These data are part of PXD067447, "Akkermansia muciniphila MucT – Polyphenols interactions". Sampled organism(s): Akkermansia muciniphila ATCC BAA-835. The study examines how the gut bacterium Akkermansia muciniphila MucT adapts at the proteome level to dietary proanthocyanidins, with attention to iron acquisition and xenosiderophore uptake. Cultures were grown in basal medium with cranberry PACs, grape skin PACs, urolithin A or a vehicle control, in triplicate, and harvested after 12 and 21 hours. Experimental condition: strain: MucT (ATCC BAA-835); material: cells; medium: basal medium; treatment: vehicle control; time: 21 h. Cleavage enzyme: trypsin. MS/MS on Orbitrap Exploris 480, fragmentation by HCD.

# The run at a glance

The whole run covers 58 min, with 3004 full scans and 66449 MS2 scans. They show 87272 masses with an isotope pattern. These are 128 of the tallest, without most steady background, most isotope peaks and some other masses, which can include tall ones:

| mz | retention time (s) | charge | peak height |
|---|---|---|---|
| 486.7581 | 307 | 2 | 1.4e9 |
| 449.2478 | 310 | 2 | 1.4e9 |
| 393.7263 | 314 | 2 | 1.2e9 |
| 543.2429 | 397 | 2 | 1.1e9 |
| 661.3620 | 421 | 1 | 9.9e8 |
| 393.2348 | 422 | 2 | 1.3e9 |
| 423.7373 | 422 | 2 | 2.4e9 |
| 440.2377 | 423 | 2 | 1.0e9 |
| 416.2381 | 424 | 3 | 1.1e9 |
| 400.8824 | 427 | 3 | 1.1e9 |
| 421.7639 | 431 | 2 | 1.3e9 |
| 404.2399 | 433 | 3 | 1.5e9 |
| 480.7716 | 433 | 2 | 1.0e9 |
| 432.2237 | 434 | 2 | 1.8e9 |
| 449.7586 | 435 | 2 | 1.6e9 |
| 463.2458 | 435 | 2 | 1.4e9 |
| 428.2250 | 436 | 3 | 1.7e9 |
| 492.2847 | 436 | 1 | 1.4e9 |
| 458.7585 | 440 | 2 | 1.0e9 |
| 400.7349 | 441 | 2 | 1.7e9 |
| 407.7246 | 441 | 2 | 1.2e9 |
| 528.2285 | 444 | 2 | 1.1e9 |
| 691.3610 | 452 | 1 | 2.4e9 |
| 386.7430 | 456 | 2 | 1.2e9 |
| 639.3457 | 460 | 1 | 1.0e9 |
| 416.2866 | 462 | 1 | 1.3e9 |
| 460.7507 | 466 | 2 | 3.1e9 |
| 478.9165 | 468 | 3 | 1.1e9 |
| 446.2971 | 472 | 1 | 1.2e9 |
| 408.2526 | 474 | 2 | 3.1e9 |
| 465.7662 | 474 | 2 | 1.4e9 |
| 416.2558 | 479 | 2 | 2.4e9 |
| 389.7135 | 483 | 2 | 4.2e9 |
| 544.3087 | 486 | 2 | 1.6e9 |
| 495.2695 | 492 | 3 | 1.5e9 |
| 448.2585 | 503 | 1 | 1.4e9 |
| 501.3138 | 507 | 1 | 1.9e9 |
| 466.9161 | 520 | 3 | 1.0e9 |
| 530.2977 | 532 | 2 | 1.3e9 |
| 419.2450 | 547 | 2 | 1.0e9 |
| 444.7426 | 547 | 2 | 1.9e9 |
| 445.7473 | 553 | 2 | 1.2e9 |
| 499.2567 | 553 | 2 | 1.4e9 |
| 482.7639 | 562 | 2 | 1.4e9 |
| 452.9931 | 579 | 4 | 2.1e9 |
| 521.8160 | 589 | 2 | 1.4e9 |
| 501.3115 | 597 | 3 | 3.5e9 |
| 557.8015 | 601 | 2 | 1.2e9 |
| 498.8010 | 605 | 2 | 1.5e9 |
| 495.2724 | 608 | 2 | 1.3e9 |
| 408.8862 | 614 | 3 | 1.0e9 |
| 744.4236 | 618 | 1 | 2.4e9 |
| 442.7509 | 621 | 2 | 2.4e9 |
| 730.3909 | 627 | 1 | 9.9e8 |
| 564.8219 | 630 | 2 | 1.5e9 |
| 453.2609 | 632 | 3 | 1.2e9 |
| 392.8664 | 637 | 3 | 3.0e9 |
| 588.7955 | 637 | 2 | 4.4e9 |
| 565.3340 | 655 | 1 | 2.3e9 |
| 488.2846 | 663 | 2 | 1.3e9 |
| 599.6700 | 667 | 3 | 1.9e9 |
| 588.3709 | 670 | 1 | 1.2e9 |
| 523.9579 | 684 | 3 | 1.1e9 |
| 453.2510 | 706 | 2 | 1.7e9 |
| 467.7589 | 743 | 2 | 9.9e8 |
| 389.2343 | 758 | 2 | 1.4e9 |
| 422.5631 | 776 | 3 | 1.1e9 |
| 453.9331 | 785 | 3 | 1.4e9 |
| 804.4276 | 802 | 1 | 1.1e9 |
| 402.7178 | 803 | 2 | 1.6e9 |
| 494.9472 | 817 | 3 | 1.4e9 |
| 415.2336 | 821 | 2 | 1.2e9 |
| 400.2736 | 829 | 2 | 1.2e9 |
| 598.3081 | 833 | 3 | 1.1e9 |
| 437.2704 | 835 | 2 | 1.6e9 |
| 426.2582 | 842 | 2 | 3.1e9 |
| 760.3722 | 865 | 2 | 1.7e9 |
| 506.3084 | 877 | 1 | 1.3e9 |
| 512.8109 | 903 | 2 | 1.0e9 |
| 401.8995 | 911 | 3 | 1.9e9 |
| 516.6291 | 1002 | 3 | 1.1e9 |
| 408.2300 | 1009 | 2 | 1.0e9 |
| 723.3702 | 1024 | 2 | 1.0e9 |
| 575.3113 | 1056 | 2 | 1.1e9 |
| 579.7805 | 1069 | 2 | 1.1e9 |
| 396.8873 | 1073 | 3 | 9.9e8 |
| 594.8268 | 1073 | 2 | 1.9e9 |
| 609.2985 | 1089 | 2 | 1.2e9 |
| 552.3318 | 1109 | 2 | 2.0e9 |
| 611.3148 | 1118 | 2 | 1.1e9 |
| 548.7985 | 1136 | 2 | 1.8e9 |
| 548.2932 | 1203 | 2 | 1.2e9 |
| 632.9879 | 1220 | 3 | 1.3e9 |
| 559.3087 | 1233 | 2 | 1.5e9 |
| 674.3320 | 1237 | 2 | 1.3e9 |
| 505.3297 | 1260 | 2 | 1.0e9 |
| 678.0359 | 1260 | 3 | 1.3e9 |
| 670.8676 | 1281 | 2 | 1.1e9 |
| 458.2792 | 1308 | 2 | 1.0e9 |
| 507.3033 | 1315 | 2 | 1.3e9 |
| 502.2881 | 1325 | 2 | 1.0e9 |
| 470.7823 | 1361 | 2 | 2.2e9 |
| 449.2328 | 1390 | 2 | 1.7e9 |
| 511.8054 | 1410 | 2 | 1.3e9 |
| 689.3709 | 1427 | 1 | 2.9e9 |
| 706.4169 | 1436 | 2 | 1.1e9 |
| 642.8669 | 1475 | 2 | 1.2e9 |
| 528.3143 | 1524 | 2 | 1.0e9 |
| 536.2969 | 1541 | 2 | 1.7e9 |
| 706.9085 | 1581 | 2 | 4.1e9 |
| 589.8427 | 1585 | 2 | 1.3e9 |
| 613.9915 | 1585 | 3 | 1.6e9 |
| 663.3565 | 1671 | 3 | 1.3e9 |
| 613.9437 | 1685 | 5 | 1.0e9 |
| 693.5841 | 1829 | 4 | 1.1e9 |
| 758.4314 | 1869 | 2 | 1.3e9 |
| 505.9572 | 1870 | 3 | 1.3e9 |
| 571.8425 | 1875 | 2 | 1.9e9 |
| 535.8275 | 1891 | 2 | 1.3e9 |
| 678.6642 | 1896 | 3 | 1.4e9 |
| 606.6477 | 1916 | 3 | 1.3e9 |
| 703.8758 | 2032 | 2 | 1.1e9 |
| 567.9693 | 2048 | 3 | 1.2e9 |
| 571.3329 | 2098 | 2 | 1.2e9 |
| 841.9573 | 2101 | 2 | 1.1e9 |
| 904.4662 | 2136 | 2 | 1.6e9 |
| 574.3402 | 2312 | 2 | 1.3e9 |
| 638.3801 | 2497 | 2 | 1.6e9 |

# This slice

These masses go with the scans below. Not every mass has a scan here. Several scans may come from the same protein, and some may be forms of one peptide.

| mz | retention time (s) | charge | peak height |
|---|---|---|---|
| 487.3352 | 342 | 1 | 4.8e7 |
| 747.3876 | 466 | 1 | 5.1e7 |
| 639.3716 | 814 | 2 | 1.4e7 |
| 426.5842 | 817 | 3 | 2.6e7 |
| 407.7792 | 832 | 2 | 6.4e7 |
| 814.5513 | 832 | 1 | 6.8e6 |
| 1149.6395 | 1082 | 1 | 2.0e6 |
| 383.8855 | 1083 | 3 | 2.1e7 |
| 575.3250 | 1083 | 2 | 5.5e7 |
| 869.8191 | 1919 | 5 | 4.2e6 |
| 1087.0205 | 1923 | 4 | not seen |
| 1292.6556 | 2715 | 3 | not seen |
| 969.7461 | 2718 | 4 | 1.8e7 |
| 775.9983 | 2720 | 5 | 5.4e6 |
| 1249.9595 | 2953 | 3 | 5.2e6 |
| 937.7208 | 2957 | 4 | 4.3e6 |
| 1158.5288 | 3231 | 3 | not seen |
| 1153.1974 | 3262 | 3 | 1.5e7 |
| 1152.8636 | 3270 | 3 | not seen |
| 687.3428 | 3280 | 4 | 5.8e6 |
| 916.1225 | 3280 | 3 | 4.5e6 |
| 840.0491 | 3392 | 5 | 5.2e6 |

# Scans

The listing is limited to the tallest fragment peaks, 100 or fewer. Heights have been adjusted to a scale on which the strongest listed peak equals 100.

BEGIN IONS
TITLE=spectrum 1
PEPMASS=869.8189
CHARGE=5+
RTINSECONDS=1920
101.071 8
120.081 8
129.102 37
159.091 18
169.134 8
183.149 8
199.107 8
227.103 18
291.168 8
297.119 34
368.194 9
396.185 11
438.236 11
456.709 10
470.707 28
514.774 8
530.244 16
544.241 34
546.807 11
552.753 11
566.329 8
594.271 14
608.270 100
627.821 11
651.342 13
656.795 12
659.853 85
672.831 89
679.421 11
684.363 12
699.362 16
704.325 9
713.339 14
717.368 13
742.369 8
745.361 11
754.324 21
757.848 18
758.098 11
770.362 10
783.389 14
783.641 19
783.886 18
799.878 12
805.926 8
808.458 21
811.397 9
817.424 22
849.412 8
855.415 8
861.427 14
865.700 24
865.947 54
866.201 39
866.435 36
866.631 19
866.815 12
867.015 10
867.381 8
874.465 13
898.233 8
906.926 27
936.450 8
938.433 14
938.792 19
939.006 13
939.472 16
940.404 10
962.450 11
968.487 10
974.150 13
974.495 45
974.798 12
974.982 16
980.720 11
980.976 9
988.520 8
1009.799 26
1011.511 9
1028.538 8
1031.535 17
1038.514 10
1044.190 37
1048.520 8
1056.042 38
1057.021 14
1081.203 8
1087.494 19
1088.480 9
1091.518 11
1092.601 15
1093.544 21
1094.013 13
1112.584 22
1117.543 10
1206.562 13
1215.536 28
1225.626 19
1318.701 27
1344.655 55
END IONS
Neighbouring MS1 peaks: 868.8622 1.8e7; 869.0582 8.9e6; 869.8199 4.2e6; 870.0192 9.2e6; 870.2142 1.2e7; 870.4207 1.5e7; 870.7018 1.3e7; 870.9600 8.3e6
Shortlist: {"GASHYTHWFQPLNGSTAEKHDSFVDVDPEGNLELKFSGK": 0.90}
Protein: Glutamine synthetase catalytic region (Amuc_1258, B2URJ8)
Fragment annotation: 608.270 -> b10^2, 659.853 -> y12^2, 1044.190 -> y29^3, 129.102 -> y1-H2O, 544.241 -> b9^2, 470.707 -> b8^2, 1215.536 -> b10, 1318.701 -> y12, 1009.799 -> b27^3, 754.324 -> b7, 808.458 -> y7, 1087.494 -> b9, 159.091 -> immonium W, 1092.601 -> y10, 938.433 -> b25^3, 713.339 -> b12^2, 974.150 -> y27^3, 717.368 -> y13^2, 651.342 -> y12-NH3^2, 656.795 -> b11^2, 546.807 -> y10^2, 679.421 -> y6, 438.236 -> y4, 770.362 -> b13^2, 940.404 -> b8, 704.325 -> b12-H2O^2, 1048.520 -> y19^2, 120.081 -> immonium F, 291.168 -> y3, 101.071 -> a2, 566.329 -> y5

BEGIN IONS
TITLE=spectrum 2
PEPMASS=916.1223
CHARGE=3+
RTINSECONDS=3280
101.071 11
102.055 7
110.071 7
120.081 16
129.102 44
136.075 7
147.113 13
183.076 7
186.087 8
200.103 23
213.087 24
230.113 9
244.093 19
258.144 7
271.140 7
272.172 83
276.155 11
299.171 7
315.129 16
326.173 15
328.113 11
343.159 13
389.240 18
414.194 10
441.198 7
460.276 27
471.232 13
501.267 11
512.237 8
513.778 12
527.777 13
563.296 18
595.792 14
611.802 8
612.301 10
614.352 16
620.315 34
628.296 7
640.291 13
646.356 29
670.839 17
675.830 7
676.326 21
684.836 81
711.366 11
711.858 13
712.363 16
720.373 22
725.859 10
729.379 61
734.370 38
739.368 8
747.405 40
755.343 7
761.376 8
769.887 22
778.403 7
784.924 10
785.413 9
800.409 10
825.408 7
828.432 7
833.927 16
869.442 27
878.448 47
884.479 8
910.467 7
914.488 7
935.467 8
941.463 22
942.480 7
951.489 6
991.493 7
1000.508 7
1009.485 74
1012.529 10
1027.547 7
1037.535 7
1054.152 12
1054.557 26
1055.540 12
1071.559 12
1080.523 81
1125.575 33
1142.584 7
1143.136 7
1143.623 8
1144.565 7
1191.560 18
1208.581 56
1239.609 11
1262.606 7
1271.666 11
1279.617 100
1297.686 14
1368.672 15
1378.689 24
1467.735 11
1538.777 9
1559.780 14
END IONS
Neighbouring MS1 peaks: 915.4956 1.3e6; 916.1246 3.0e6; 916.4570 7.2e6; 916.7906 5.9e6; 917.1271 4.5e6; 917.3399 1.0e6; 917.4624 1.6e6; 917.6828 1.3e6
Shortlist: {"KDEKLDPDIANEVAQAMMTWALEK": 0.99}
Protein: Glutamine synthetase catalytic region (Amuc_1258, B2URJ8)
Fragment annotation: 1279.617 -> y11, 1080.523 -> y9, 684.836 -> b12^2, 1009.485 -> y8, 729.379 -> b6, 1208.581 -> y10, 878.448 -> y7, 129.102 -> y1-H2O, 747.405 -> y6, 734.370 -> b13^2, 620.315 -> b11^2, 1125.575 -> b10, 646.356 -> y5, 460.276 -> y4, 869.442 -> b16^2, 1378.689 -> y12, 213.087 -> int(DP), 200.103 -> int(AQ), 941.463 -> b8, 769.887 -> b14^2, 676.326 -> b12-NH3^2, 244.093 -> int(NE), 389.240 -> y3, 563.296 -> b10^2, 1191.560 -> y10-NH3, 833.927 -> b15^2, 315.129 -> int(ANE), 614.352 -> b5, 1368.672 -> b12, 326.173 -> int(LDP), 595.792 -> y10-H2O^2, 471.232 -> b8^2, 640.291 -> int(PDIANE), 527.777 -> b9^2, 147.113 -> y1, 343.159 -> int(NEV), 711.366 -> b6-H2O, 101.071 -> immonium Q, 328.113 -> int(DPD), 276.155 -> y2, 501.267 -> b4, 1467.735 -> b13, 612.301 -> b11-NH3^2 M+1, 725.859 -> b13-NH3^2, 1538.777 -> b14, 186.087 -> int(AN), 611.802 -> b11-NH3^2, 761.376 -> b14-NH3^2, 299.171 -> int(IAN), 675.830 -> b12-H2O^2, 258.144 -> y2-H2O, 102.055 -> immonium E, 825.408 -> b15-NH3^2, 441.198 -> int(LDPD), 271.140 -> int(AQA)

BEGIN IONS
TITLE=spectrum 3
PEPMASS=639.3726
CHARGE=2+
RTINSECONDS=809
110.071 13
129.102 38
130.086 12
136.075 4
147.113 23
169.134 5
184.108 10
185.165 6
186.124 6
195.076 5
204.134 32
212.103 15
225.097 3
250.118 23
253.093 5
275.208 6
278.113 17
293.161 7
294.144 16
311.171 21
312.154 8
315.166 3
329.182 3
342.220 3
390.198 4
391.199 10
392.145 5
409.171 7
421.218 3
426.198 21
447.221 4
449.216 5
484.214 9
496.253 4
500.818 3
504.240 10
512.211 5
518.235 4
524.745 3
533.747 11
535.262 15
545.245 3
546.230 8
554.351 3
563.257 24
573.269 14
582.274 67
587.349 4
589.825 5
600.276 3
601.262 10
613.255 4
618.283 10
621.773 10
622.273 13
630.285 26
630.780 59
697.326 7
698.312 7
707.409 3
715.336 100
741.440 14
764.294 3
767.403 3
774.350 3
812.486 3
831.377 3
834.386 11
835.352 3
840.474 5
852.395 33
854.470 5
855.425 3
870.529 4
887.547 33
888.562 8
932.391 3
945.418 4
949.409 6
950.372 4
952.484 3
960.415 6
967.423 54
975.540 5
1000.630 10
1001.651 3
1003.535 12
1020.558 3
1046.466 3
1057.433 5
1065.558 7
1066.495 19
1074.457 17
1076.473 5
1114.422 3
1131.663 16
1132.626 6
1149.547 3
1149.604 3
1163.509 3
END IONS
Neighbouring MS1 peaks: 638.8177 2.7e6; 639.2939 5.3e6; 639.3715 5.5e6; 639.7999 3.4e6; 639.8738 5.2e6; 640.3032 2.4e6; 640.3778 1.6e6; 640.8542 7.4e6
Shortlist: {"NYLPRPVYKK": 0.90}
Protein: Glutamine synthetase catalytic region (Amuc_1258, B2URJ8)
Fragment annotation: 129.102 -> y1-H2O, 887.547 -> y7, 147.113 -> y1, 250.118 -> a2, 278.113 -> b2, 130.086 -> y1-NH3, 1003.535 -> b8, 1000.630 -> y8, 391.199 -> b3, 275.208 -> y2, 840.474 -> b7, 975.540 -> a8, 136.075 -> immonium Y, 500.818 -> y8^2

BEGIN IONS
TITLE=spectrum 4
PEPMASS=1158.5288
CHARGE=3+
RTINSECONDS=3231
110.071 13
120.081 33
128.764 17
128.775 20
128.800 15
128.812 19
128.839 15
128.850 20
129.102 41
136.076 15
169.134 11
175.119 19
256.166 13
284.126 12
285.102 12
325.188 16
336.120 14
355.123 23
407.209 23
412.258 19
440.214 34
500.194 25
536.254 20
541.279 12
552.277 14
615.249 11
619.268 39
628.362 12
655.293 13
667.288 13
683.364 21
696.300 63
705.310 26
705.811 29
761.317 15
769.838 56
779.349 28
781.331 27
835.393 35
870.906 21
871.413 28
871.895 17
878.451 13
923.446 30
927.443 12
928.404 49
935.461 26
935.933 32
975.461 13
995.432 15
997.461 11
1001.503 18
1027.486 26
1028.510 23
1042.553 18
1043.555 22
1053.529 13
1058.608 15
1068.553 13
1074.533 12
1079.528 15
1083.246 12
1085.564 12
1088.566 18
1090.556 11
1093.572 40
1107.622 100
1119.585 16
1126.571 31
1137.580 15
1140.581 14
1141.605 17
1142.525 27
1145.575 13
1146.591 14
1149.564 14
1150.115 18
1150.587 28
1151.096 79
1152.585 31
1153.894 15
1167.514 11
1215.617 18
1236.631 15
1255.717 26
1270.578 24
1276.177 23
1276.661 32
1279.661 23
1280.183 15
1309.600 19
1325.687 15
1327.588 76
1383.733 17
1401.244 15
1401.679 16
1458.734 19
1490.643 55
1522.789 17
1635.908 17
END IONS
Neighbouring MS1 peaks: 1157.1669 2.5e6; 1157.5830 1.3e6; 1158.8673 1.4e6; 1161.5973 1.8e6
Shortlist: {"M[Oxidation]HTNPPSDVGNAATFIAEIYGQDVFNMETMR picked at isotope +1": 0.80, "M[Oxidation]HTNPPSDVGDAATFIAEIYGQDVFNMETMR": 0.10}
More than one peptide fits the precursor and some of the fragments.
Protein: Glutamine synthetase catalytic region (Amuc_1258, B2URJ8), if the peptide is right
Fragment annotation for the leading candidate: 1327.588 -> y11, 696.300 -> b14-H2O^2, 769.838 -> b15-H2O^2, 1490.643 -> y12, 928.404 -> y7, 619.268 -> b12^2, 835.393 -> b16^2, 120.081 -> immonium F, 705.811 -> b14^2 M+1, 871.413 -> b17^2 M+1, 781.331 -> b7, 1027.486 -> y8, 705.310 -> b14^2, 500.194 -> b4, 407.209 -> y3, 870.906 -> b17^2, 536.254 -> y4, 175.119 -> y1, 136.076 -> immonium Y, 995.432 -> b9, 667.288 -> y5, 110.071 -> immonium H, 655.293 -> y11-H2O^2, 285.102 -> b2

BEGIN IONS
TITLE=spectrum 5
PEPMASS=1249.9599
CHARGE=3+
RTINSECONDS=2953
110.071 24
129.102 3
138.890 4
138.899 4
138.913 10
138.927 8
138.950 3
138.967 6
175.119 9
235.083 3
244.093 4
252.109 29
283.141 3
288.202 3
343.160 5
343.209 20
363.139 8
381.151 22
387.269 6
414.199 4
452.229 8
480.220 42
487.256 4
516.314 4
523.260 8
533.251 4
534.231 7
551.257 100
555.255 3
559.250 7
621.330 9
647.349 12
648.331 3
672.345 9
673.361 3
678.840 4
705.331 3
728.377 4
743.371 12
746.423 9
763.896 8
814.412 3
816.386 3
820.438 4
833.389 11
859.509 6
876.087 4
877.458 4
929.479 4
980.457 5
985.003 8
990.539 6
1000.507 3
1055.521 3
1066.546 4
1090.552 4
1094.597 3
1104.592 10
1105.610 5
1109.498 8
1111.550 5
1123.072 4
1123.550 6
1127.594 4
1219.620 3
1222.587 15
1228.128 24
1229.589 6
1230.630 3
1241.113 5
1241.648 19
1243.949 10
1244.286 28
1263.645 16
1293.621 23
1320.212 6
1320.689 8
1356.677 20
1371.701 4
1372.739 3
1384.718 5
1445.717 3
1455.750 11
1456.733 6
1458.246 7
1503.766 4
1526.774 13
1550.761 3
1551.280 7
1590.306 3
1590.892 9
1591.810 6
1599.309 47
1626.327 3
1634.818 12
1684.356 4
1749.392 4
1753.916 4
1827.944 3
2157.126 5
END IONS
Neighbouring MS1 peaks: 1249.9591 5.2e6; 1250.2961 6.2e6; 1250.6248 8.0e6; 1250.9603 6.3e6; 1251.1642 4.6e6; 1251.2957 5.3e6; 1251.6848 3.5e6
Shortlist: {"HNEVAPGQFEIAPIFESQNLAVDHNMLVMEVLR": 0.99}
Protein: Glutamine synthetase catalytic region (Amuc_1258, B2URJ8)
Fragment annotation: 551.257 -> b5, 1599.309 -> y28^2, 480.220 -> b4, 252.109 -> b2, 1244.286 -> prec-NH3^3, 1228.128 -> y21^2, 110.071 -> immonium H, 1293.621 -> b12, 381.151 -> b3, 1356.677 -> y11, 1241.648 -> y10, 1263.645 -> y22^2, 1222.587 -> b11, 1526.774 -> y13, 647.349 -> y5, 743.371 -> b14-H2O^2, 1634.818 -> y29^2, 833.389 -> b8, 1455.750 -> y12, 1243.949 -> prec-H2O^3, 1104.592 -> y9, 621.330 -> y10^2, 175.119 -> y1, 746.423 -> y6, 985.003 -> y17^2, 523.260 -> a5, 1109.498 -> b10, 363.139 -> b3-H2O, 763.896 -> y13^2, 1551.280 -> b28^2, 534.231 -> b5-NH3, 1458.246 -> y25^2, 559.250 -> int(PGQFE), 990.539 -> y8, 387.269 -> y3, 859.509 -> y7, 343.160 -> int(NEV), 1111.550 -> b20^2, 980.457 -> b9, 1384.718 -> y24^2, 678.840 -> y11^2, 1123.072 -> y19^2, 877.458 -> y15^2, 820.438 -> y14^2, 728.377 -> y12^2, 1684.356 -> y30^2, 533.251 -> b5-H2O, 487.256 -> y8-NH3^2, 1503.766 -> b14, 414.199 -> int(NEVA), 1753.916 -> y15, 516.314 -> y4, 244.093 -> int(NE), 283.141 -> int(PGQ), 555.255 -> b10^2, 1590.306 -> y28-H2O^2, 1219.620 -> y21-NH3^2, 1626.327 -> y29-NH3^2, 288.202 -> y2, 705.331 -> b7, 235.083 -> b2-NH3, 1550.761 -> y27^2

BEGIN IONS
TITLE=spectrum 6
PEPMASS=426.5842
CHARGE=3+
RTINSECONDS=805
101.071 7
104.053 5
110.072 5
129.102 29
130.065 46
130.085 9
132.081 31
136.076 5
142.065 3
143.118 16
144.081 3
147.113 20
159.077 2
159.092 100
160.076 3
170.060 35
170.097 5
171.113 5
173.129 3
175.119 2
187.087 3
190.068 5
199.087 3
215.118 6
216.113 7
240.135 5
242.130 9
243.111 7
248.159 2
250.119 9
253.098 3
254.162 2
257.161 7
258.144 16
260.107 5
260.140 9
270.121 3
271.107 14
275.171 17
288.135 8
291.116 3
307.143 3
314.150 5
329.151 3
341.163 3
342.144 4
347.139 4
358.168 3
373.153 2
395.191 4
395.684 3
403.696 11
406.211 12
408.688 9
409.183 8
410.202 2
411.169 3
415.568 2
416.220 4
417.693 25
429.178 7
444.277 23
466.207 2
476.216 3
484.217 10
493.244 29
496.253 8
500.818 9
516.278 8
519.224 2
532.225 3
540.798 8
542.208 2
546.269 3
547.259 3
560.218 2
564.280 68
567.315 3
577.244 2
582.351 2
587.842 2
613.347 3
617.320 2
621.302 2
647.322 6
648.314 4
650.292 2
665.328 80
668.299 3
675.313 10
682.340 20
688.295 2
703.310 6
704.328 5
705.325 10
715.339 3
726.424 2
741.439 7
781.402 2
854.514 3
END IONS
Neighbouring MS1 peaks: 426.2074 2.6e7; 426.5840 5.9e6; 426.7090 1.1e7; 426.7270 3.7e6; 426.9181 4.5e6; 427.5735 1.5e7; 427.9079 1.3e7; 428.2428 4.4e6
Shortlist: {"NYLPRPVYKK": 0.90}
Protein: Glutamine synthetase catalytic region (Amuc_1258, B2URJ8)
Fragment annotation: 129.102 -> y1-H2O, 444.277 -> y7^2, 147.113 -> y1, 250.119 -> a2, 500.818 -> y8^2, 130.085 -> y1-NH3, 260.107 -> b2-H2O, 136.076 -> immonium Y, 582.351 -> y9^2
Probable second peptide in the scan: WTASMQK (2+, m/z 426.21): 275.171 -> y2, 288.135 -> b2, 406.211 -> y3, 493.244 -> y4, 564.280 -> y5, 577.244 -> b5, 665.328 -> y6

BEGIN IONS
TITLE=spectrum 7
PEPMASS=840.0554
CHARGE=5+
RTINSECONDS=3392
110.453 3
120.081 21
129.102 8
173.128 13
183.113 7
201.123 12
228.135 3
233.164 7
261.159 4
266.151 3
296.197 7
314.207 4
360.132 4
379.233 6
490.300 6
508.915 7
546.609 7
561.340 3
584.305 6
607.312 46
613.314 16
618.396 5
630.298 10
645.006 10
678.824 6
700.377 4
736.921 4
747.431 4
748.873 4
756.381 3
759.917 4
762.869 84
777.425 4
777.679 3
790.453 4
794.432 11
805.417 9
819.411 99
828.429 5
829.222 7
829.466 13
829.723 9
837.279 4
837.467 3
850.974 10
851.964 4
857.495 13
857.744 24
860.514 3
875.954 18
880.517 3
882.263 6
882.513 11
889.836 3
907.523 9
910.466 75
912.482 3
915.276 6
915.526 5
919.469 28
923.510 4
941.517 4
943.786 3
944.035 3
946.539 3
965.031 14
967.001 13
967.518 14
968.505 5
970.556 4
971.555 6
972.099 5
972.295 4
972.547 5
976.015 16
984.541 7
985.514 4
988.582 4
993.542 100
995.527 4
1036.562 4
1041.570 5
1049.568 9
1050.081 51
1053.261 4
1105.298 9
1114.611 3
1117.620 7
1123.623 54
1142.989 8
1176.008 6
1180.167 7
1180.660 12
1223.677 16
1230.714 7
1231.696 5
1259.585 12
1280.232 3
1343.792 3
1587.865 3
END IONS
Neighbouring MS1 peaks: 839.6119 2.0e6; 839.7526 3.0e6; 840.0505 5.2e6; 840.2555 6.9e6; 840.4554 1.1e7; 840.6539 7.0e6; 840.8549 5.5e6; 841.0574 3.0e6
Shortlist: {"SGNEHRLGAHEAPPAIISIFLGDLLDEIIEQIEKGGTKK": 0.99}
Protein: Glutamine synthetase catalytic region (Amuc_1258, B2URJ8)
Fragment annotation: 993.542 -> y18^2, 819.411 -> b16^2, 762.869 -> b15^2, 910.466 -> b18-H2O^2, 1123.623 -> y20^2, 1050.081 -> y19^2, 919.469 -> b18^2, 120.081 -> immonium F, 875.954 -> b17^2, 976.015 -> b19^2, 613.314 -> b18^3, 1223.677 -> y22^2, 965.031 -> y17^2, 173.128 -> int(IS-CO), 967.001 -> b19-H2O^2, 1180.660 -> y21^2 M+1, 201.123 -> int(IS), 1259.585 -> b12, 794.432 -> y14^2, 850.974 -> y15^2, 630.298 -> b12^2, 907.523 -> y16^2, 129.102 -> y1-H2O, 508.915 -> b15^3, 1230.714 -> y11, 233.164 -> int(IF-CO), 1117.620 -> y10, 546.609 -> b16^3, 183.113 -> int(IS-H2O), 296.197 -> int(IIS-H2O), 1180.167 -> y21^2, 984.541 -> y18-H2O^2, 584.305 -> b17^3, 678.824 -> b13^2, 379.233 -> int(PPAI), 490.300 -> y5, 971.555 -> y9-NH3, 618.396 -> y6, 1041.570 -> y19-NH3^2, 988.582 -> y9, 747.431 -> y7, 314.207 -> int(IIS), 261.159 -> int(IF), 736.921 -> y13^2, 970.556 -> y9-H2O, 1343.792 -> y12, 1587.865 -> y14, 1280.232 -> y23^2, 1114.611 -> y20-H2O^2, 860.514 -> y8, 266.151 -> int(APP)

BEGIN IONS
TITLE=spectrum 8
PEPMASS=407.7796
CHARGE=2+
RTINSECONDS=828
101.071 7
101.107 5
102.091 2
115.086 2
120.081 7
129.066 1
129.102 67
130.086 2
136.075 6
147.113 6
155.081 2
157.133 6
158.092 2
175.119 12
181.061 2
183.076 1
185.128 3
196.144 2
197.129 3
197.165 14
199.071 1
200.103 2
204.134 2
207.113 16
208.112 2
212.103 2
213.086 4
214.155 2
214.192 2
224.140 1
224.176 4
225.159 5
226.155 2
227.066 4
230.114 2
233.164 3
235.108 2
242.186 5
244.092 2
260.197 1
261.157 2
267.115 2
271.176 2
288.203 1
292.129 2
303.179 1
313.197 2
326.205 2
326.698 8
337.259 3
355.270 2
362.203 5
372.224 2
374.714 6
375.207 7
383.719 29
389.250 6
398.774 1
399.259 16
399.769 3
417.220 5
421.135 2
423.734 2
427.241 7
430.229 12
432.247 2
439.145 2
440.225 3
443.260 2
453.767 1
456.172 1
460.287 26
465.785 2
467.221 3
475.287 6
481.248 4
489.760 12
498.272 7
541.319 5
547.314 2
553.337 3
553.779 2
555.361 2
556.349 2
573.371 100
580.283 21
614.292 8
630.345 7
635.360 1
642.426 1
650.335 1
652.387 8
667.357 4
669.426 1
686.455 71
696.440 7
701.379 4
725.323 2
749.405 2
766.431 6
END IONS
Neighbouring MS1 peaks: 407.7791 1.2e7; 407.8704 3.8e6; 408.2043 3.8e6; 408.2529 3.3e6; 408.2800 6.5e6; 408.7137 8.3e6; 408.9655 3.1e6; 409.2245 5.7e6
Shortlist: {"KLLATIR": 0.99}
Protein: Glutamine synthetase catalytic region (Amuc_1258, B2URJ8)
Fragment annotation: 573.371 -> y5, 686.455 -> y6, 460.287 -> y4, 399.259 -> int(LLAT), 175.119 -> y1, 389.250 -> y3, 157.133 -> int(LA-CO), 225.159 -> b2-NH3, 101.107 -> a1, 242.186 -> b2, 224.176 -> b2-H2O, 185.128 -> int(LA), 337.259 -> b3-H2O, 556.349 -> y5-NH3, 372.224 -> y3-NH3, 214.192 -> a2, 355.270 -> b3, 271.176 -> y2-NH3, 158.092 -> y1-NH3, 555.361 -> y5-H2O, 443.260 -> y4-NH3, 398.774 -> prec-H2O^2, 669.426 -> y6-NH3, 288.203 -> y2

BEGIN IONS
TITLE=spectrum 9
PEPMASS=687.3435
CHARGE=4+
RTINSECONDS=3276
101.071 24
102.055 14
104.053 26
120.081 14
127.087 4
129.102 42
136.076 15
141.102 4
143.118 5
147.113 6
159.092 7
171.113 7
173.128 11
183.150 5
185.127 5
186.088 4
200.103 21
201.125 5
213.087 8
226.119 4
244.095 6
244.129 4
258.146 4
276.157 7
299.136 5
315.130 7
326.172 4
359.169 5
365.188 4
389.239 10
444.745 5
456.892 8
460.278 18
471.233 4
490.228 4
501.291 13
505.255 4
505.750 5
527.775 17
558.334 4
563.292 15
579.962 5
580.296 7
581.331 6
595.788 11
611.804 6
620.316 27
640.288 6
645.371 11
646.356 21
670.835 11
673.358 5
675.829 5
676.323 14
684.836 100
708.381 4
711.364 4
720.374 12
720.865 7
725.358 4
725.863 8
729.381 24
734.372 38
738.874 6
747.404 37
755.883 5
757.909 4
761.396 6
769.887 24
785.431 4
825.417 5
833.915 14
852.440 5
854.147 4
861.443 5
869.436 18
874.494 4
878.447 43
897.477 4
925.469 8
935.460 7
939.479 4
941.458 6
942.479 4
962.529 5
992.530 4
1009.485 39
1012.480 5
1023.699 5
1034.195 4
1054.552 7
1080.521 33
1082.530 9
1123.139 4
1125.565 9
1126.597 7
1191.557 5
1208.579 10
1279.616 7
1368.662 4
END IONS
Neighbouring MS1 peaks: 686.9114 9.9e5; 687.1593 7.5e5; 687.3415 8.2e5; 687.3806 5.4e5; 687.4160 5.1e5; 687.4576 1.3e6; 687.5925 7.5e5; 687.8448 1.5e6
Same neutral mass as scan 2, in a different charge state and at about the same time. Recurring here: scan 2's y4, y5, y6, y7, y8, y9, y10 and y11.
Shortlist: {"KDEKLDPDIANEVAQAMMTWALEK": 0.99}
Protein: Glutamine synthetase catalytic region (Amuc_1258, B2URJ8)
Fragment annotation: 684.836 -> b12^2, 878.447 -> y7, 129.102 -> y1-H2O, 1009.485 -> y8, 734.372 -> b13^2, 747.404 -> y6, 1080.521 -> y9, 620.316 -> b11^2, 104.053 -> immonium M, 101.071 -> immonium Q, 769.887 -> b14^2, 729.381 -> b6, 646.356 -> y5, 200.103 -> int(AQ), 460.278 -> y4, 869.436 -> b16^2, 527.775 -> b9^2, 563.292 -> b10^2, 833.915 -> b15^2, 102.055 -> immonium E, 676.323 -> b12-NH3^2, 595.788 -> y10-H2O^2, 389.239 -> y3, 1208.579 -> y10, 1125.565 -> b10, 456.892 -> b12^3, 213.087 -> int(DP), 725.863 -> b13-NH3^2, 159.092 -> immonium W, 580.296 -> b16^3 M+1, 1054.552 -> b9, 315.130 -> int(ANE), 171.113 -> int(VA), 1279.616 -> y11, 276.157 -> y2, 611.804 -> b11-NH3^2, 147.113 -> y1, 941.458 -> b8, 244.095 -> int(NE), 143.118 -> int(VA-CO), 1191.557 -> y10-NH3, 675.829 -> b12-H2O^2, 579.962 -> b16^3, 359.169 -> int(TWA), 185.127 -> int(IA), 258.146 -> y2-H2O, 471.233 -> b8^2, 226.119 -> b2-H2O, 1368.662 -> b12, 326.172 -> int(LDP), 365.188 -> b6^2, 711.364 -> b6-H2O, 186.088 -> int(AN), 244.129 -> b2, 725.358 -> b13-H2O^2

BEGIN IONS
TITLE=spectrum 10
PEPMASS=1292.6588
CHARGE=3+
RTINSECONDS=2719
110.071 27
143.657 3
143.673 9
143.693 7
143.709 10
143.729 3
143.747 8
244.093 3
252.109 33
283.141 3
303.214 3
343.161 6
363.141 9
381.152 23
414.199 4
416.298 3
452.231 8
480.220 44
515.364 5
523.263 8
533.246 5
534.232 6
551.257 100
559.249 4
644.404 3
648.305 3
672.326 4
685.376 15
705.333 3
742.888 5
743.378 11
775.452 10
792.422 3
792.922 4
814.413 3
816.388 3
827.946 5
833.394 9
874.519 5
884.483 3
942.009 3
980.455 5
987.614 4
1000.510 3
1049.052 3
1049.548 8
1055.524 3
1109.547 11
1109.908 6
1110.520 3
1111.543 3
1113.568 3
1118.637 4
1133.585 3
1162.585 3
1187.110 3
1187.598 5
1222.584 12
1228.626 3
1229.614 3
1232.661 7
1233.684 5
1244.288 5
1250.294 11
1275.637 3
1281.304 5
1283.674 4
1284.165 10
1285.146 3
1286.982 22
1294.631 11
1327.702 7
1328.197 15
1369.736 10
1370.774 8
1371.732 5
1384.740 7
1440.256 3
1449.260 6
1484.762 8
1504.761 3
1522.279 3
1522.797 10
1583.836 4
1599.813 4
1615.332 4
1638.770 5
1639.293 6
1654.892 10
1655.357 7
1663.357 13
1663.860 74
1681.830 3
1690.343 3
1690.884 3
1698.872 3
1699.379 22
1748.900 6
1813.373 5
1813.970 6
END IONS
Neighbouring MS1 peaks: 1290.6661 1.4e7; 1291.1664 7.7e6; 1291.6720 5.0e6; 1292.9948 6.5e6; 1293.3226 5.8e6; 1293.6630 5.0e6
Compared with scan 5, the neutral mass is about 128.10 Da heavier. Shared peaks include that scan's b3, b4, b5, b7, b8, b9, b11 and b20^2. Shifted by that mass: scan 5's y1 to 303.214 (y2 here), y2 to 416.298 (y3 here), y3 to 515.364 (y4 here), y4 to 644.404 (y5 here), y5 to 775.452 (y6 here).
Shortlist: {"HNEVAPGQFEIAPIFESQNLAVDHNMLVMEVLRK": 0.99}
Protein: Glutamine synthetase catalytic region (Amuc_1258, B2URJ8)
Fragment annotation: 551.257 -> b5, 480.220 -> b4, 252.109 -> b2, 110.071 -> immonium H, 381.152 -> b3, 1286.982 -> prec-NH3^3, 685.376 -> y11^2, 1328.197 -> y23^2 M+1, 1663.357 -> y29^2, 1222.584 -> b11, 743.378 -> b14-H2O^2, 1369.736 -> y11, 1284.165 -> y22-NH3^2 M+1, 775.452 -> y6, 1654.892 -> y14, 363.141 -> b3-H2O, 833.394 -> b8, 523.263 -> a5, 1484.762 -> y12, 1327.702 -> y23^2, 534.232 -> b5-NH3, 343.161 -> int(NEV), 874.519 -> y7, 980.455 -> b9, 533.246 -> b5-H2O, 827.946 -> y14^2, 742.888 -> y12^2, 515.364 -> y4, 1187.598 -> b22-H2O^2, 1583.836 -> y13, 559.249 -> int(PGQFE), 792.922 -> y13^2 M+1, 1118.637 -> y9, 987.614 -> y8, 414.199 -> int(NEVA), 1283.674 -> y22-NH3^2, 705.333 -> b7, 244.093 -> int(NE), 283.141 -> int(PGQ), 1113.568 -> y19^2, 644.404 -> y5, 1049.052 -> y18^2, 416.298 -> y3, 1690.343 -> y30-NH3^2, 1187.110 -> y20^2, 303.214 -> y2, 884.483 -> y15^2, 1111.543 -> b20^2, 1522.279 -> y26^2, 1440.256 -> y25-NH3^2, 648.305 -> b6, 1698.872 -> y30^2, 792.422 -> y13^2

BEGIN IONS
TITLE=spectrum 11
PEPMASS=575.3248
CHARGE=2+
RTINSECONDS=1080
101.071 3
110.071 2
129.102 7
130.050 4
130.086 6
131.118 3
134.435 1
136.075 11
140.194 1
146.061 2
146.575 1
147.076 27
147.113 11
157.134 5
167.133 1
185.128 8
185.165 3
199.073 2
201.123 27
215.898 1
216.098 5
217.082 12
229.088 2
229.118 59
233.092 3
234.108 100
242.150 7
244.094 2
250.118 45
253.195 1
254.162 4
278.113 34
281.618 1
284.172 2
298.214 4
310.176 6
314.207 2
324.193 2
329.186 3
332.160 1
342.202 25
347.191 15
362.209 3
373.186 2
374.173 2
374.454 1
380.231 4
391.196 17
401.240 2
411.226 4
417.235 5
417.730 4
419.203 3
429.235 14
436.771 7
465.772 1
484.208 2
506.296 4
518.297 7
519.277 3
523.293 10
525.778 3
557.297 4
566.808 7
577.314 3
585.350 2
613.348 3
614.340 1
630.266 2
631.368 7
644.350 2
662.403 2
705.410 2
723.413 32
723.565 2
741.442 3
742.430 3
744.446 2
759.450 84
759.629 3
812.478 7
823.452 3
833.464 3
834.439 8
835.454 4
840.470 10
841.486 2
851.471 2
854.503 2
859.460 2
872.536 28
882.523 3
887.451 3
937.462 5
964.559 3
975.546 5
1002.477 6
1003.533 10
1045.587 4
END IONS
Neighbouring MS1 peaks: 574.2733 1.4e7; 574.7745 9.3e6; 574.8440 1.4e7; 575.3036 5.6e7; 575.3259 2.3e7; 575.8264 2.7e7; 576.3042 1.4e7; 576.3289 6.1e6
Relative to scan 3, this peptide measures about 128.10 Da lighter. Recurring here: scan 3's b2, b3, b7, b8 and y1. Shifted by that mass, divided by the ion's charge: that scan's y7 to 759.450 (y6 here), y8 to 872.536 (y7 here), y8^2 to 436.771 (y7^2 here).
Shortlist: {"NYLPRPVYK": 0.99}
Protein: Glutamine synthetase catalytic region (Amuc_1258, B2URJ8)
Fragment annotation: 759.450 -> y6, 250.118 -> a2, 278.113 -> b2, 872.536 -> y7, 391.196 -> b3, 136.075 -> immonium Y, 147.113 -> y1, 840.470 -> b7, 1003.533 -> b8, 566.808 -> prec-NH3^2, 518.297 -> y8^2, 129.102 -> y1-H2O, 812.478 -> a7, 436.771 -> y7^2, 130.086 -> y1-NH3, 310.176 -> y2, 975.546 -> a8, 380.231 -> y6^2, 506.296 -> y4, 742.430 -> y6-NH3, 613.348 -> int(PRPVY), 823.452 -> b7-NH3, 374.173 -> b3-NH3, 373.186 -> b3-H2O, 644.350 -> b5, 662.403 -> y5
Probable second peptide in the scan: ALIQPGTLAHK (2+, m/z 574.84): 185.128 -> b2, 284.172 -> y2, 298.214 -> b3, 723.413 -> y7, 851.471 -> y8, 964.559 -> y9

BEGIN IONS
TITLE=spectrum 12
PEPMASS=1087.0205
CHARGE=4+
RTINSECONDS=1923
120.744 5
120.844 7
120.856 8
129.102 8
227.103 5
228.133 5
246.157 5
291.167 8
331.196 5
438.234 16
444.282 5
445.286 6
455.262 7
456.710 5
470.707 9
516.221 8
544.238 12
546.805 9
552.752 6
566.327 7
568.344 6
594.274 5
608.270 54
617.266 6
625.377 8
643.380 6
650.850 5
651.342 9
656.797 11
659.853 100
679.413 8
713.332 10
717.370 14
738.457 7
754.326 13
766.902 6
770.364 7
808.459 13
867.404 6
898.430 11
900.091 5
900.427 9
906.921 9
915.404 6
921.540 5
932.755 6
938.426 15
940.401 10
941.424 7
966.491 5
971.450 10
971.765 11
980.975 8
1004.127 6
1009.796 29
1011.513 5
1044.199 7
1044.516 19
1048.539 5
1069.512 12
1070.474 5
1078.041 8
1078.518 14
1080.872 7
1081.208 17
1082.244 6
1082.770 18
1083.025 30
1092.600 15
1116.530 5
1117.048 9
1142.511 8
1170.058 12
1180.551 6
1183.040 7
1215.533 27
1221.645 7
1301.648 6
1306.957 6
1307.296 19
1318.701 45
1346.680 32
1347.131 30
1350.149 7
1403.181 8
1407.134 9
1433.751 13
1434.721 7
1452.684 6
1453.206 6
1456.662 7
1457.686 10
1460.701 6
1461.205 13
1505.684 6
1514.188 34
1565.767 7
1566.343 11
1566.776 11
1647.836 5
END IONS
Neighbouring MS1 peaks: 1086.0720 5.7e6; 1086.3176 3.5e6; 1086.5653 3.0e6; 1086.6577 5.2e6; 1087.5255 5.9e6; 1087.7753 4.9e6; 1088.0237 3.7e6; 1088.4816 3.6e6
Same neutral mass as scan 1, in a different charge state and at about the same time. The peaks in common include that scan's y5, y6, y7, y10, y10^2, y12, y12^2 and y13^2.
Shortlist: {"GASHYTHWFQPLNGSTAEKHDSFVDVDPEGNLELKFSGK": 0.99}
Protein: Glutamine synthetase catalytic region (Amuc_1258, B2URJ8)
Fragment annotation: 659.853 -> y12^2, 608.270 -> b10^2, 1318.701 -> y12, 1514.188 -> b27^2, 1083.025 -> prec-NH3^4 M+1, 1009.796 -> b27^3, 1215.533 -> b10, 1082.770 -> prec-NH3^4, 438.234 -> y4, 1092.600 -> y10, 938.426 -> b25^3, 717.370 -> y13^2, 1461.205 -> y27^2 M+1, 808.459 -> y7, 754.326 -> b7, 544.238 -> b9^2, 656.797 -> b11^2, 713.332 -> b12^2, 971.450 -> b26^3, 940.401 -> b8, 1407.134 -> b25^2, 1117.048 -> y20^2, 651.342 -> y12-NH3^2, 470.707 -> b8^2, 900.427 -> b24^3 M+1, 546.805 -> y10^2, 129.102 -> y1-H2O, 516.221 -> b5, 291.167 -> y3, 679.413 -> y6, 1456.662 -> b26^2, 1565.767 -> y29^2, 566.327 -> y5, 770.364 -> b13^2, 1221.645 -> y11, 1183.040 -> b21^2, 617.266 -> b6, 1505.684 -> b27-NH3^2, 1460.701 -> y27^2, 766.902 -> y14^2, 227.103 -> int(PE), 1116.530 -> b20-H2O^2, 900.091 -> b24^3, 921.540 -> y8, 228.133 -> int(LN), 650.850 -> y12-H2O^2, 1647.836 -> y15

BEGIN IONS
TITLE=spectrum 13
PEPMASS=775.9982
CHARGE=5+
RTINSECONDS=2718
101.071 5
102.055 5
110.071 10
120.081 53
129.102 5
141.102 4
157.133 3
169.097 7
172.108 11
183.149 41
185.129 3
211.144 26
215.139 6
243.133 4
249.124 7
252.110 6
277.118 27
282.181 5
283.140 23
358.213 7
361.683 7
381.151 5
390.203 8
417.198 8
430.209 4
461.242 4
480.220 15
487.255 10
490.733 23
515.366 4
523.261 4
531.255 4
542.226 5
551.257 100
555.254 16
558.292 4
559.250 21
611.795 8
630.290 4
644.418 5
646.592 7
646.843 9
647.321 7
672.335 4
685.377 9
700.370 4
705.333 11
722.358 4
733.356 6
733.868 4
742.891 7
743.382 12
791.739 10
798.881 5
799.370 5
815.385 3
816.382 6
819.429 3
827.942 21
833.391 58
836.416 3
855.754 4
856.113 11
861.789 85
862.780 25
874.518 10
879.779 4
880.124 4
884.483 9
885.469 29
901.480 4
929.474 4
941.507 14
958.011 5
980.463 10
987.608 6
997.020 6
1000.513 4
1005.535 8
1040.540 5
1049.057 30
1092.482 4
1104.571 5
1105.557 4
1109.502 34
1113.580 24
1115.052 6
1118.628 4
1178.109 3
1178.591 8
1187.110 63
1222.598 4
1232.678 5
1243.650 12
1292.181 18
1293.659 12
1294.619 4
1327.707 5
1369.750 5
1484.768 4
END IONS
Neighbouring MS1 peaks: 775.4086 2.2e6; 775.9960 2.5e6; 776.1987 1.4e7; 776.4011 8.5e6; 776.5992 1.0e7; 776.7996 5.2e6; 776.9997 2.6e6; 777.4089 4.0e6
The same neutral mass as scan 10, in a different charge state and at about the same time. Shared peaks include scan 10's y12, y12^2, y14^2, y15^2, y18^2, y19^2, y20^2 and y23^2.
Shortlist: {"HNEVAPGQFEIAPIFESQNLAVDHNMLVMEVLRK": 0.99}
Protein: Glutamine synthetase catalytic region (Amuc_1258, B2URJ8)
Fragment annotation: 551.257 -> b5, 861.789 -> y22^3, 1187.110 -> y20^2, 833.391 -> b8, 120.081 -> immonium F, 183.149 -> int(PI-CO), 1109.502 -> b10, 1049.057 -> y18^2, 885.469 -> y23^3, 277.118 -> int(FE), 211.144 -> int(PI), 1113.580 -> y19^2, 490.733 -> b9^2, 283.140 -> int(PGQ), 559.250 -> int(PGQFE), 827.942 -> y14^2, 1292.181 -> y22^2, 555.254 -> b10^2, 480.220 -> b4, 941.507 -> y16^2, 743.382 -> b14-H2O^2, 1243.650 -> y21^2, 705.333 -> b7, 874.518 -> y7, 980.463 -> b9, 110.071 -> immonium H, 487.255 -> int(PIFE), 791.739 -> y20^3, 884.483 -> y15^2, 685.377 -> y11^2, 390.203 -> int(FEI), 1178.591 -> y20-NH3^2, 611.795 -> b11^2, 417.198 -> b8^2, 1005.535 -> y17^2, 358.213 -> int(PIF), 742.891 -> y12^2, 169.097 -> int(AP), 647.321 -> b12^2, 249.124 -> int(FE-CO), 252.110 -> b2, 997.020 -> y17-NH3^2, 987.608 -> y8, 215.139 -> int(EI-CO), 644.418 -> y5, 1369.750 -> y11, 381.151 -> b3, 1040.540 -> y18-NH3^2, 129.102 -> y1-H2O, 1327.707 -> y23^2, 102.055 -> immonium E, 282.181 -> int(IAP), 1104.571 -> y19-H2O^2, 101.071 -> immonium Q, 1232.678 -> y10, 515.366 -> y4, 1484.768 -> y12, 141.102 -> int(AP-CO), 672.335 -> int(PGQFEI), 243.133 -> int(EI), 1118.628 -> y9, 461.242 -> int(FEIA), 1222.598 -> b11, 523.261 -> a5, 1092.482 -> b10-NH3, 430.209 -> int(PGQF), 819.429 -> y14-NH3^2, 1178.109 -> y20-H2O^2, 157.133 -> int(IA-CO), 185.129 -> int(IA), 815.385 -> b8-H2O

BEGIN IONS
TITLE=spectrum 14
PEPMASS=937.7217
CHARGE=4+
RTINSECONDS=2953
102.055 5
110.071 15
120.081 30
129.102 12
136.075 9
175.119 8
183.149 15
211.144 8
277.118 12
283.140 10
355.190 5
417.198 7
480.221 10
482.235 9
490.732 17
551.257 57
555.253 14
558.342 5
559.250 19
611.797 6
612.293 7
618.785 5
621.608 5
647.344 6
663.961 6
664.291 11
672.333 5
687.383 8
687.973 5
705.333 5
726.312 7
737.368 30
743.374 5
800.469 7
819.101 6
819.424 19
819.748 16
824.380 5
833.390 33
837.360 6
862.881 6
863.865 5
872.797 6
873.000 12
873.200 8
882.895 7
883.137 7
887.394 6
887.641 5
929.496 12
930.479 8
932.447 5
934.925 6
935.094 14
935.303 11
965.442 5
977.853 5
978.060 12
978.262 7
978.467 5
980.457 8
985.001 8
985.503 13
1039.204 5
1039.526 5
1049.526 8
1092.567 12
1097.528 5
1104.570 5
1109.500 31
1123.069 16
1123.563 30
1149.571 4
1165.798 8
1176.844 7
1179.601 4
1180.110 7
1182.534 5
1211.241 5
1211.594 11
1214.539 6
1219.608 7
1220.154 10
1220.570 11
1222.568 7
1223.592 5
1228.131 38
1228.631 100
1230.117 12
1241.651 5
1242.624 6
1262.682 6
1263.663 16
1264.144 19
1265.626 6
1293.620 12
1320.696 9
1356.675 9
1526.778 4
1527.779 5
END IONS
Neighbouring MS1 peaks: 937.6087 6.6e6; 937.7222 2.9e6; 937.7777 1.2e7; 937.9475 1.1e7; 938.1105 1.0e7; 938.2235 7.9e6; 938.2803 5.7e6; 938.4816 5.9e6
Same neutral mass as scan 5, at another charge and at about the same time. Shared peaks include that scan's b12, y1, y10, y11, y13, y17^2, y19^2 and y21^2.
Shortlist: {"HNEVAPGQFEIAPIFESQNLAVDHNMLVMEVLR": 0.99}
Protein: Glutamine synthetase catalytic region (Amuc_1258, B2URJ8)
Fragment annotation: 1228.631 -> y21^2 M+1, 551.257 -> b5, 1228.131 -> y21^2, 833.390 -> b8, 1109.500 -> b10, 1123.563 -> y19^2 M+1, 120.081 -> immonium F, 559.250 -> int(PGQFE), 490.732 -> b9^2, 1123.069 -> y19^2, 110.071 -> immonium H, 555.253 -> b10^2, 985.503 -> y17^2 M+1, 1293.620 -> b12, 283.140 -> int(PGQ), 480.221 -> b4, 1356.675 -> y11, 1049.526 -> y18^2, 175.119 -> y1, 980.457 -> b9, 985.001 -> y17^2, 417.198 -> b8^2, 1219.608 -> y21-NH3^2, 1180.110 -> y20^2 M+1, 611.797 -> b11^2, 1265.626 -> a12, 1241.651 -> y10, 743.374 -> b14-H2O^2, 705.333 -> b7, 102.055 -> immonium E, 1527.779 -> y13 M+1, 672.333 -> int(PGQFEI), 1179.601 -> y20^2, 1526.778 -> y13

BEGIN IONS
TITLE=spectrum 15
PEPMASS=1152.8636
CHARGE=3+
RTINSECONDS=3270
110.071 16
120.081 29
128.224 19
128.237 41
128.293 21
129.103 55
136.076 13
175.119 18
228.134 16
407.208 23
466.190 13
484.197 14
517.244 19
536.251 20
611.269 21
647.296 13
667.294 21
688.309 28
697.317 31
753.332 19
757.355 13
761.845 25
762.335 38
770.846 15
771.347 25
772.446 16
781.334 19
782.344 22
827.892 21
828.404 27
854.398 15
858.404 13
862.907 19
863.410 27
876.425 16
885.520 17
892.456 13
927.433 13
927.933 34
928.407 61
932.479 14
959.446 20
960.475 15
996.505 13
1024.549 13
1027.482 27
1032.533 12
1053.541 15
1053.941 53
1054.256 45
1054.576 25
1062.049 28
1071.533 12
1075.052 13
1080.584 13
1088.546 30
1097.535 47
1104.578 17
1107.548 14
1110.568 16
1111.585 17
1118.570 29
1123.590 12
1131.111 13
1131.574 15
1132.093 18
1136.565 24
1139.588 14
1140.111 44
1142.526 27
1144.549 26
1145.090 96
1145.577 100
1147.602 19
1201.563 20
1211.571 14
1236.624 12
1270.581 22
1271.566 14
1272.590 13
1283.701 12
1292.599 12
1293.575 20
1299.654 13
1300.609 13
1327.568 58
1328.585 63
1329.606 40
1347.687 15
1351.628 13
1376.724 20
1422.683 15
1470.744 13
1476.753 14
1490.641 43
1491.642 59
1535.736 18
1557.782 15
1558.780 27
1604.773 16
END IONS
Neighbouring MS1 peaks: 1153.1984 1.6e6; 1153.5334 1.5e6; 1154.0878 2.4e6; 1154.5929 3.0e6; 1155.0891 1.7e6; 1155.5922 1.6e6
Shortlist: {"MHTNPPSDVGNAATFIAEIYGQDVFNMETMR": 0.99}
Protein: Glutamine synthetase catalytic region (Amuc_1258, B2URJ8)
Fragment annotation: 928.407 -> y7, 1491.642 -> y12 M+1, 1327.568 -> y11, 1490.641 -> y12, 1329.606 -> b25-H2O^2, 762.335 -> b15-NH3^2, 697.317 -> b14^2, 120.081 -> immonium F, 688.309 -> b14-H2O^2, 863.410 -> b17^2 M+1, 1027.482 -> y8, 761.845 -> b15-H2O^2, 771.347 -> b15^2 M+1, 407.208 -> y3, 667.294 -> y5, 611.269 -> b12^2, 536.251 -> y4, 781.334 -> y6, 862.907 -> b17^2, 175.119 -> y1, 110.071 -> immonium H, 854.398 -> b17-NH3^2, 770.846 -> b15^2, 484.197 -> b4, 927.433 -> b18^2, 136.076 -> immonium Y, 466.190 -> b4-H2O

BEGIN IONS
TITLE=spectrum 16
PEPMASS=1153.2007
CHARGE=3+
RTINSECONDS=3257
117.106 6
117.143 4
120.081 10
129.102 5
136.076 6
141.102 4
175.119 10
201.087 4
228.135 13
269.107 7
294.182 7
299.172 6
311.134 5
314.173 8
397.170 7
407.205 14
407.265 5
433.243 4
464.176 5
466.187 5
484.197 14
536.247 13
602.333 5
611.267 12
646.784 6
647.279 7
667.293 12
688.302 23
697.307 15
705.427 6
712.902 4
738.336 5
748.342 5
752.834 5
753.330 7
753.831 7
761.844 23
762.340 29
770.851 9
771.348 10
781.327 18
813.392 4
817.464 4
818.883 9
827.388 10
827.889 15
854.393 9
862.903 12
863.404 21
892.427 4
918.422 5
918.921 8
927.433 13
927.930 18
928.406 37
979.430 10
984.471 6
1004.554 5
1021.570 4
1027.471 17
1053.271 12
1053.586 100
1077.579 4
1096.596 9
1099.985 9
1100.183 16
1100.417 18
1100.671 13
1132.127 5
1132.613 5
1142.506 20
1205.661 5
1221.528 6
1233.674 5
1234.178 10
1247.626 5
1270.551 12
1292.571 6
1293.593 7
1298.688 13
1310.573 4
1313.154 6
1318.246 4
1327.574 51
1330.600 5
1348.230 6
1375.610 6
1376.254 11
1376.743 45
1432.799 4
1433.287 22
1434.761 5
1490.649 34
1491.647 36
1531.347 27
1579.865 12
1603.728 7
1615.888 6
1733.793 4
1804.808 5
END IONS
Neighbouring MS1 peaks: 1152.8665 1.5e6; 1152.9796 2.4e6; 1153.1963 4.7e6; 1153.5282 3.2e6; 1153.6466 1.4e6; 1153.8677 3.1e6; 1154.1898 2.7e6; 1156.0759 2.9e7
Shortlist: {"MHTNPPSDVGNAATFIAEIYGQDVFNMETMR picked at isotope +1": 0.90}
Protein: Glutamine synthetase catalytic region (Amuc_1258, B2URJ8)
Fragment annotation: 1327.574 -> y11, 928.406 -> y7, 1491.647 -> y12 M+1, 1490.649 -> y12, 762.340 -> b15-NH3^2, 761.844 -> b15-H2O^2, 688.302 -> b14-H2O^2, 863.404 -> b17^2 M+1, 1142.506 -> y9, 781.327 -> y6, 927.930 -> b18^2 M+1, 1027.471 -> y8, 827.889 -> b16^2 M+1, 697.307 -> b14^2, 484.197 -> b4, 407.205 -> y3, 536.247 -> y4, 927.433 -> b18^2, 1270.551 -> y10, 611.267 -> b12^2, 667.293 -> y5, 862.903 -> b17^2, 771.348 -> b15^2 M+1, 120.081 -> immonium F, 827.388 -> b16^2, 175.119 -> y1, 979.430 -> b9, 770.851 -> b15^2, 854.393 -> b17-NH3^2, 818.883 -> b16-NH3^2, 918.921 -> b18-NH3^2, 314.173 -> int(IAE), 269.107 -> b2, 1603.728 -> y13, 397.170 -> int(PPSD), 646.784 -> b13^2, 1292.571 -> b13, 1375.610 -> b14-H2O, 136.076 -> immonium Y, 1221.528 -> b12, 464.176 -> int(YGQD), 466.187 -> b4-H2O, 918.422 -> b18-H2O^2, 1310.573 -> y11-NH3, 201.087 -> int(AE), 433.243 -> int(ATFI)

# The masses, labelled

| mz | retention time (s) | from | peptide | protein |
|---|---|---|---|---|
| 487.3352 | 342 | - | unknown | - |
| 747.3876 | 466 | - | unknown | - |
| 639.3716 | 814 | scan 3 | NYLPRPVYKK | Glutamine synthetase catalytic region (B2URJ8) |
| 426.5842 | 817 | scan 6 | NYLPRPVYKK | Glutamine synthetase catalytic region (B2URJ8) |
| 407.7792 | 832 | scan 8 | KLLATIR | Glutamine synthetase catalytic region (B2URJ8) |
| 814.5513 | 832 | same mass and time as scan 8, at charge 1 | KLLATIR | Glutamine synthetase catalytic region (B2URJ8) |
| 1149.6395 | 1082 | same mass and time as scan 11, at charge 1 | NYLPRPVYK | Glutamine synthetase catalytic region (B2URJ8) |
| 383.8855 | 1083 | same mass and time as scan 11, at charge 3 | NYLPRPVYK | Glutamine synthetase catalytic region (B2URJ8) |
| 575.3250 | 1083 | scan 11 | NYLPRPVYK | Glutamine synthetase catalytic region (B2URJ8) |
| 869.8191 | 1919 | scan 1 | GASHYTHWFQPLNGSTAEKHDSFVDVDPEGNLELKFSGK | Glutamine synthetase catalytic region (B2URJ8) |
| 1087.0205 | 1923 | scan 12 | GASHYTHWFQPLNGSTAEKHDSFVDVDPEGNLELKFSGK | Glutamine synthetase catalytic region (B2URJ8) |
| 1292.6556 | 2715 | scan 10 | HNEVAPGQFEIAPIFESQNLAVDHNMLVMEVLRK | Glutamine synthetase catalytic region (B2URJ8) |
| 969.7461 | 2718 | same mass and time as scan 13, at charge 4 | HNEVAPGQFEIAPIFESQNLAVDHNMLVMEVLRK | Glutamine synthetase catalytic region (B2URJ8) |
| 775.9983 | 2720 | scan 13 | HNEVAPGQFEIAPIFESQNLAVDHNMLVMEVLRK | Glutamine synthetase catalytic region (B2URJ8) |
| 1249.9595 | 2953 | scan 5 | HNEVAPGQFEIAPIFESQNLAVDHNMLVMEVLR | Glutamine synthetase catalytic region (B2URJ8) |
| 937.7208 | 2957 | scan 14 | HNEVAPGQFEIAPIFESQNLAVDHNMLVMEVLR | Glutamine synthetase catalytic region (B2URJ8) |
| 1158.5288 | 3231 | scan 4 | M[Oxidation]HTNPPSDVGNAATFIAEIYGQDVFNMETMR picked at isotope +1 (uncertain) | Glutamine synthetase catalytic region (B2URJ8), if the peptide is right |
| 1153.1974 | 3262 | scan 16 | MHTNPPSDVGNAATFIAEIYGQDVFNMETMR picked at isotope +1 | Glutamine synthetase catalytic region (B2URJ8) |
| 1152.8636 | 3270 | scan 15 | MHTNPPSDVGNAATFIAEIYGQDVFNMETMR | Glutamine synthetase catalytic region (B2URJ8) |
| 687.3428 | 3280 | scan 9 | KDEKLDPDIANEVAQAMMTWALEK | Glutamine synthetase catalytic region (B2URJ8) |
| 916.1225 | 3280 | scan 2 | KDEKLDPDIANEVAQAMMTWALEK | Glutamine synthetase catalytic region (B2URJ8) |
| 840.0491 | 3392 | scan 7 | SGNEHRLGAHEAPPAIISIFLGDLLDEIIEQIEKGGTKK | Glutamine synthetase catalytic region (B2URJ8) |

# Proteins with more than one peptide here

- Scans 1, 2, 3, 5, 6, 7, 8, 9, 10, 11, 12, 13, 14, 15 and 16: 9 peptides of Glutamine synthetase catalytic region (Amuc_1258, B2URJ8). These scans cover residues 1-110, 278-311 and 387-425 of its 703 residues. Scan 4 may belong here too.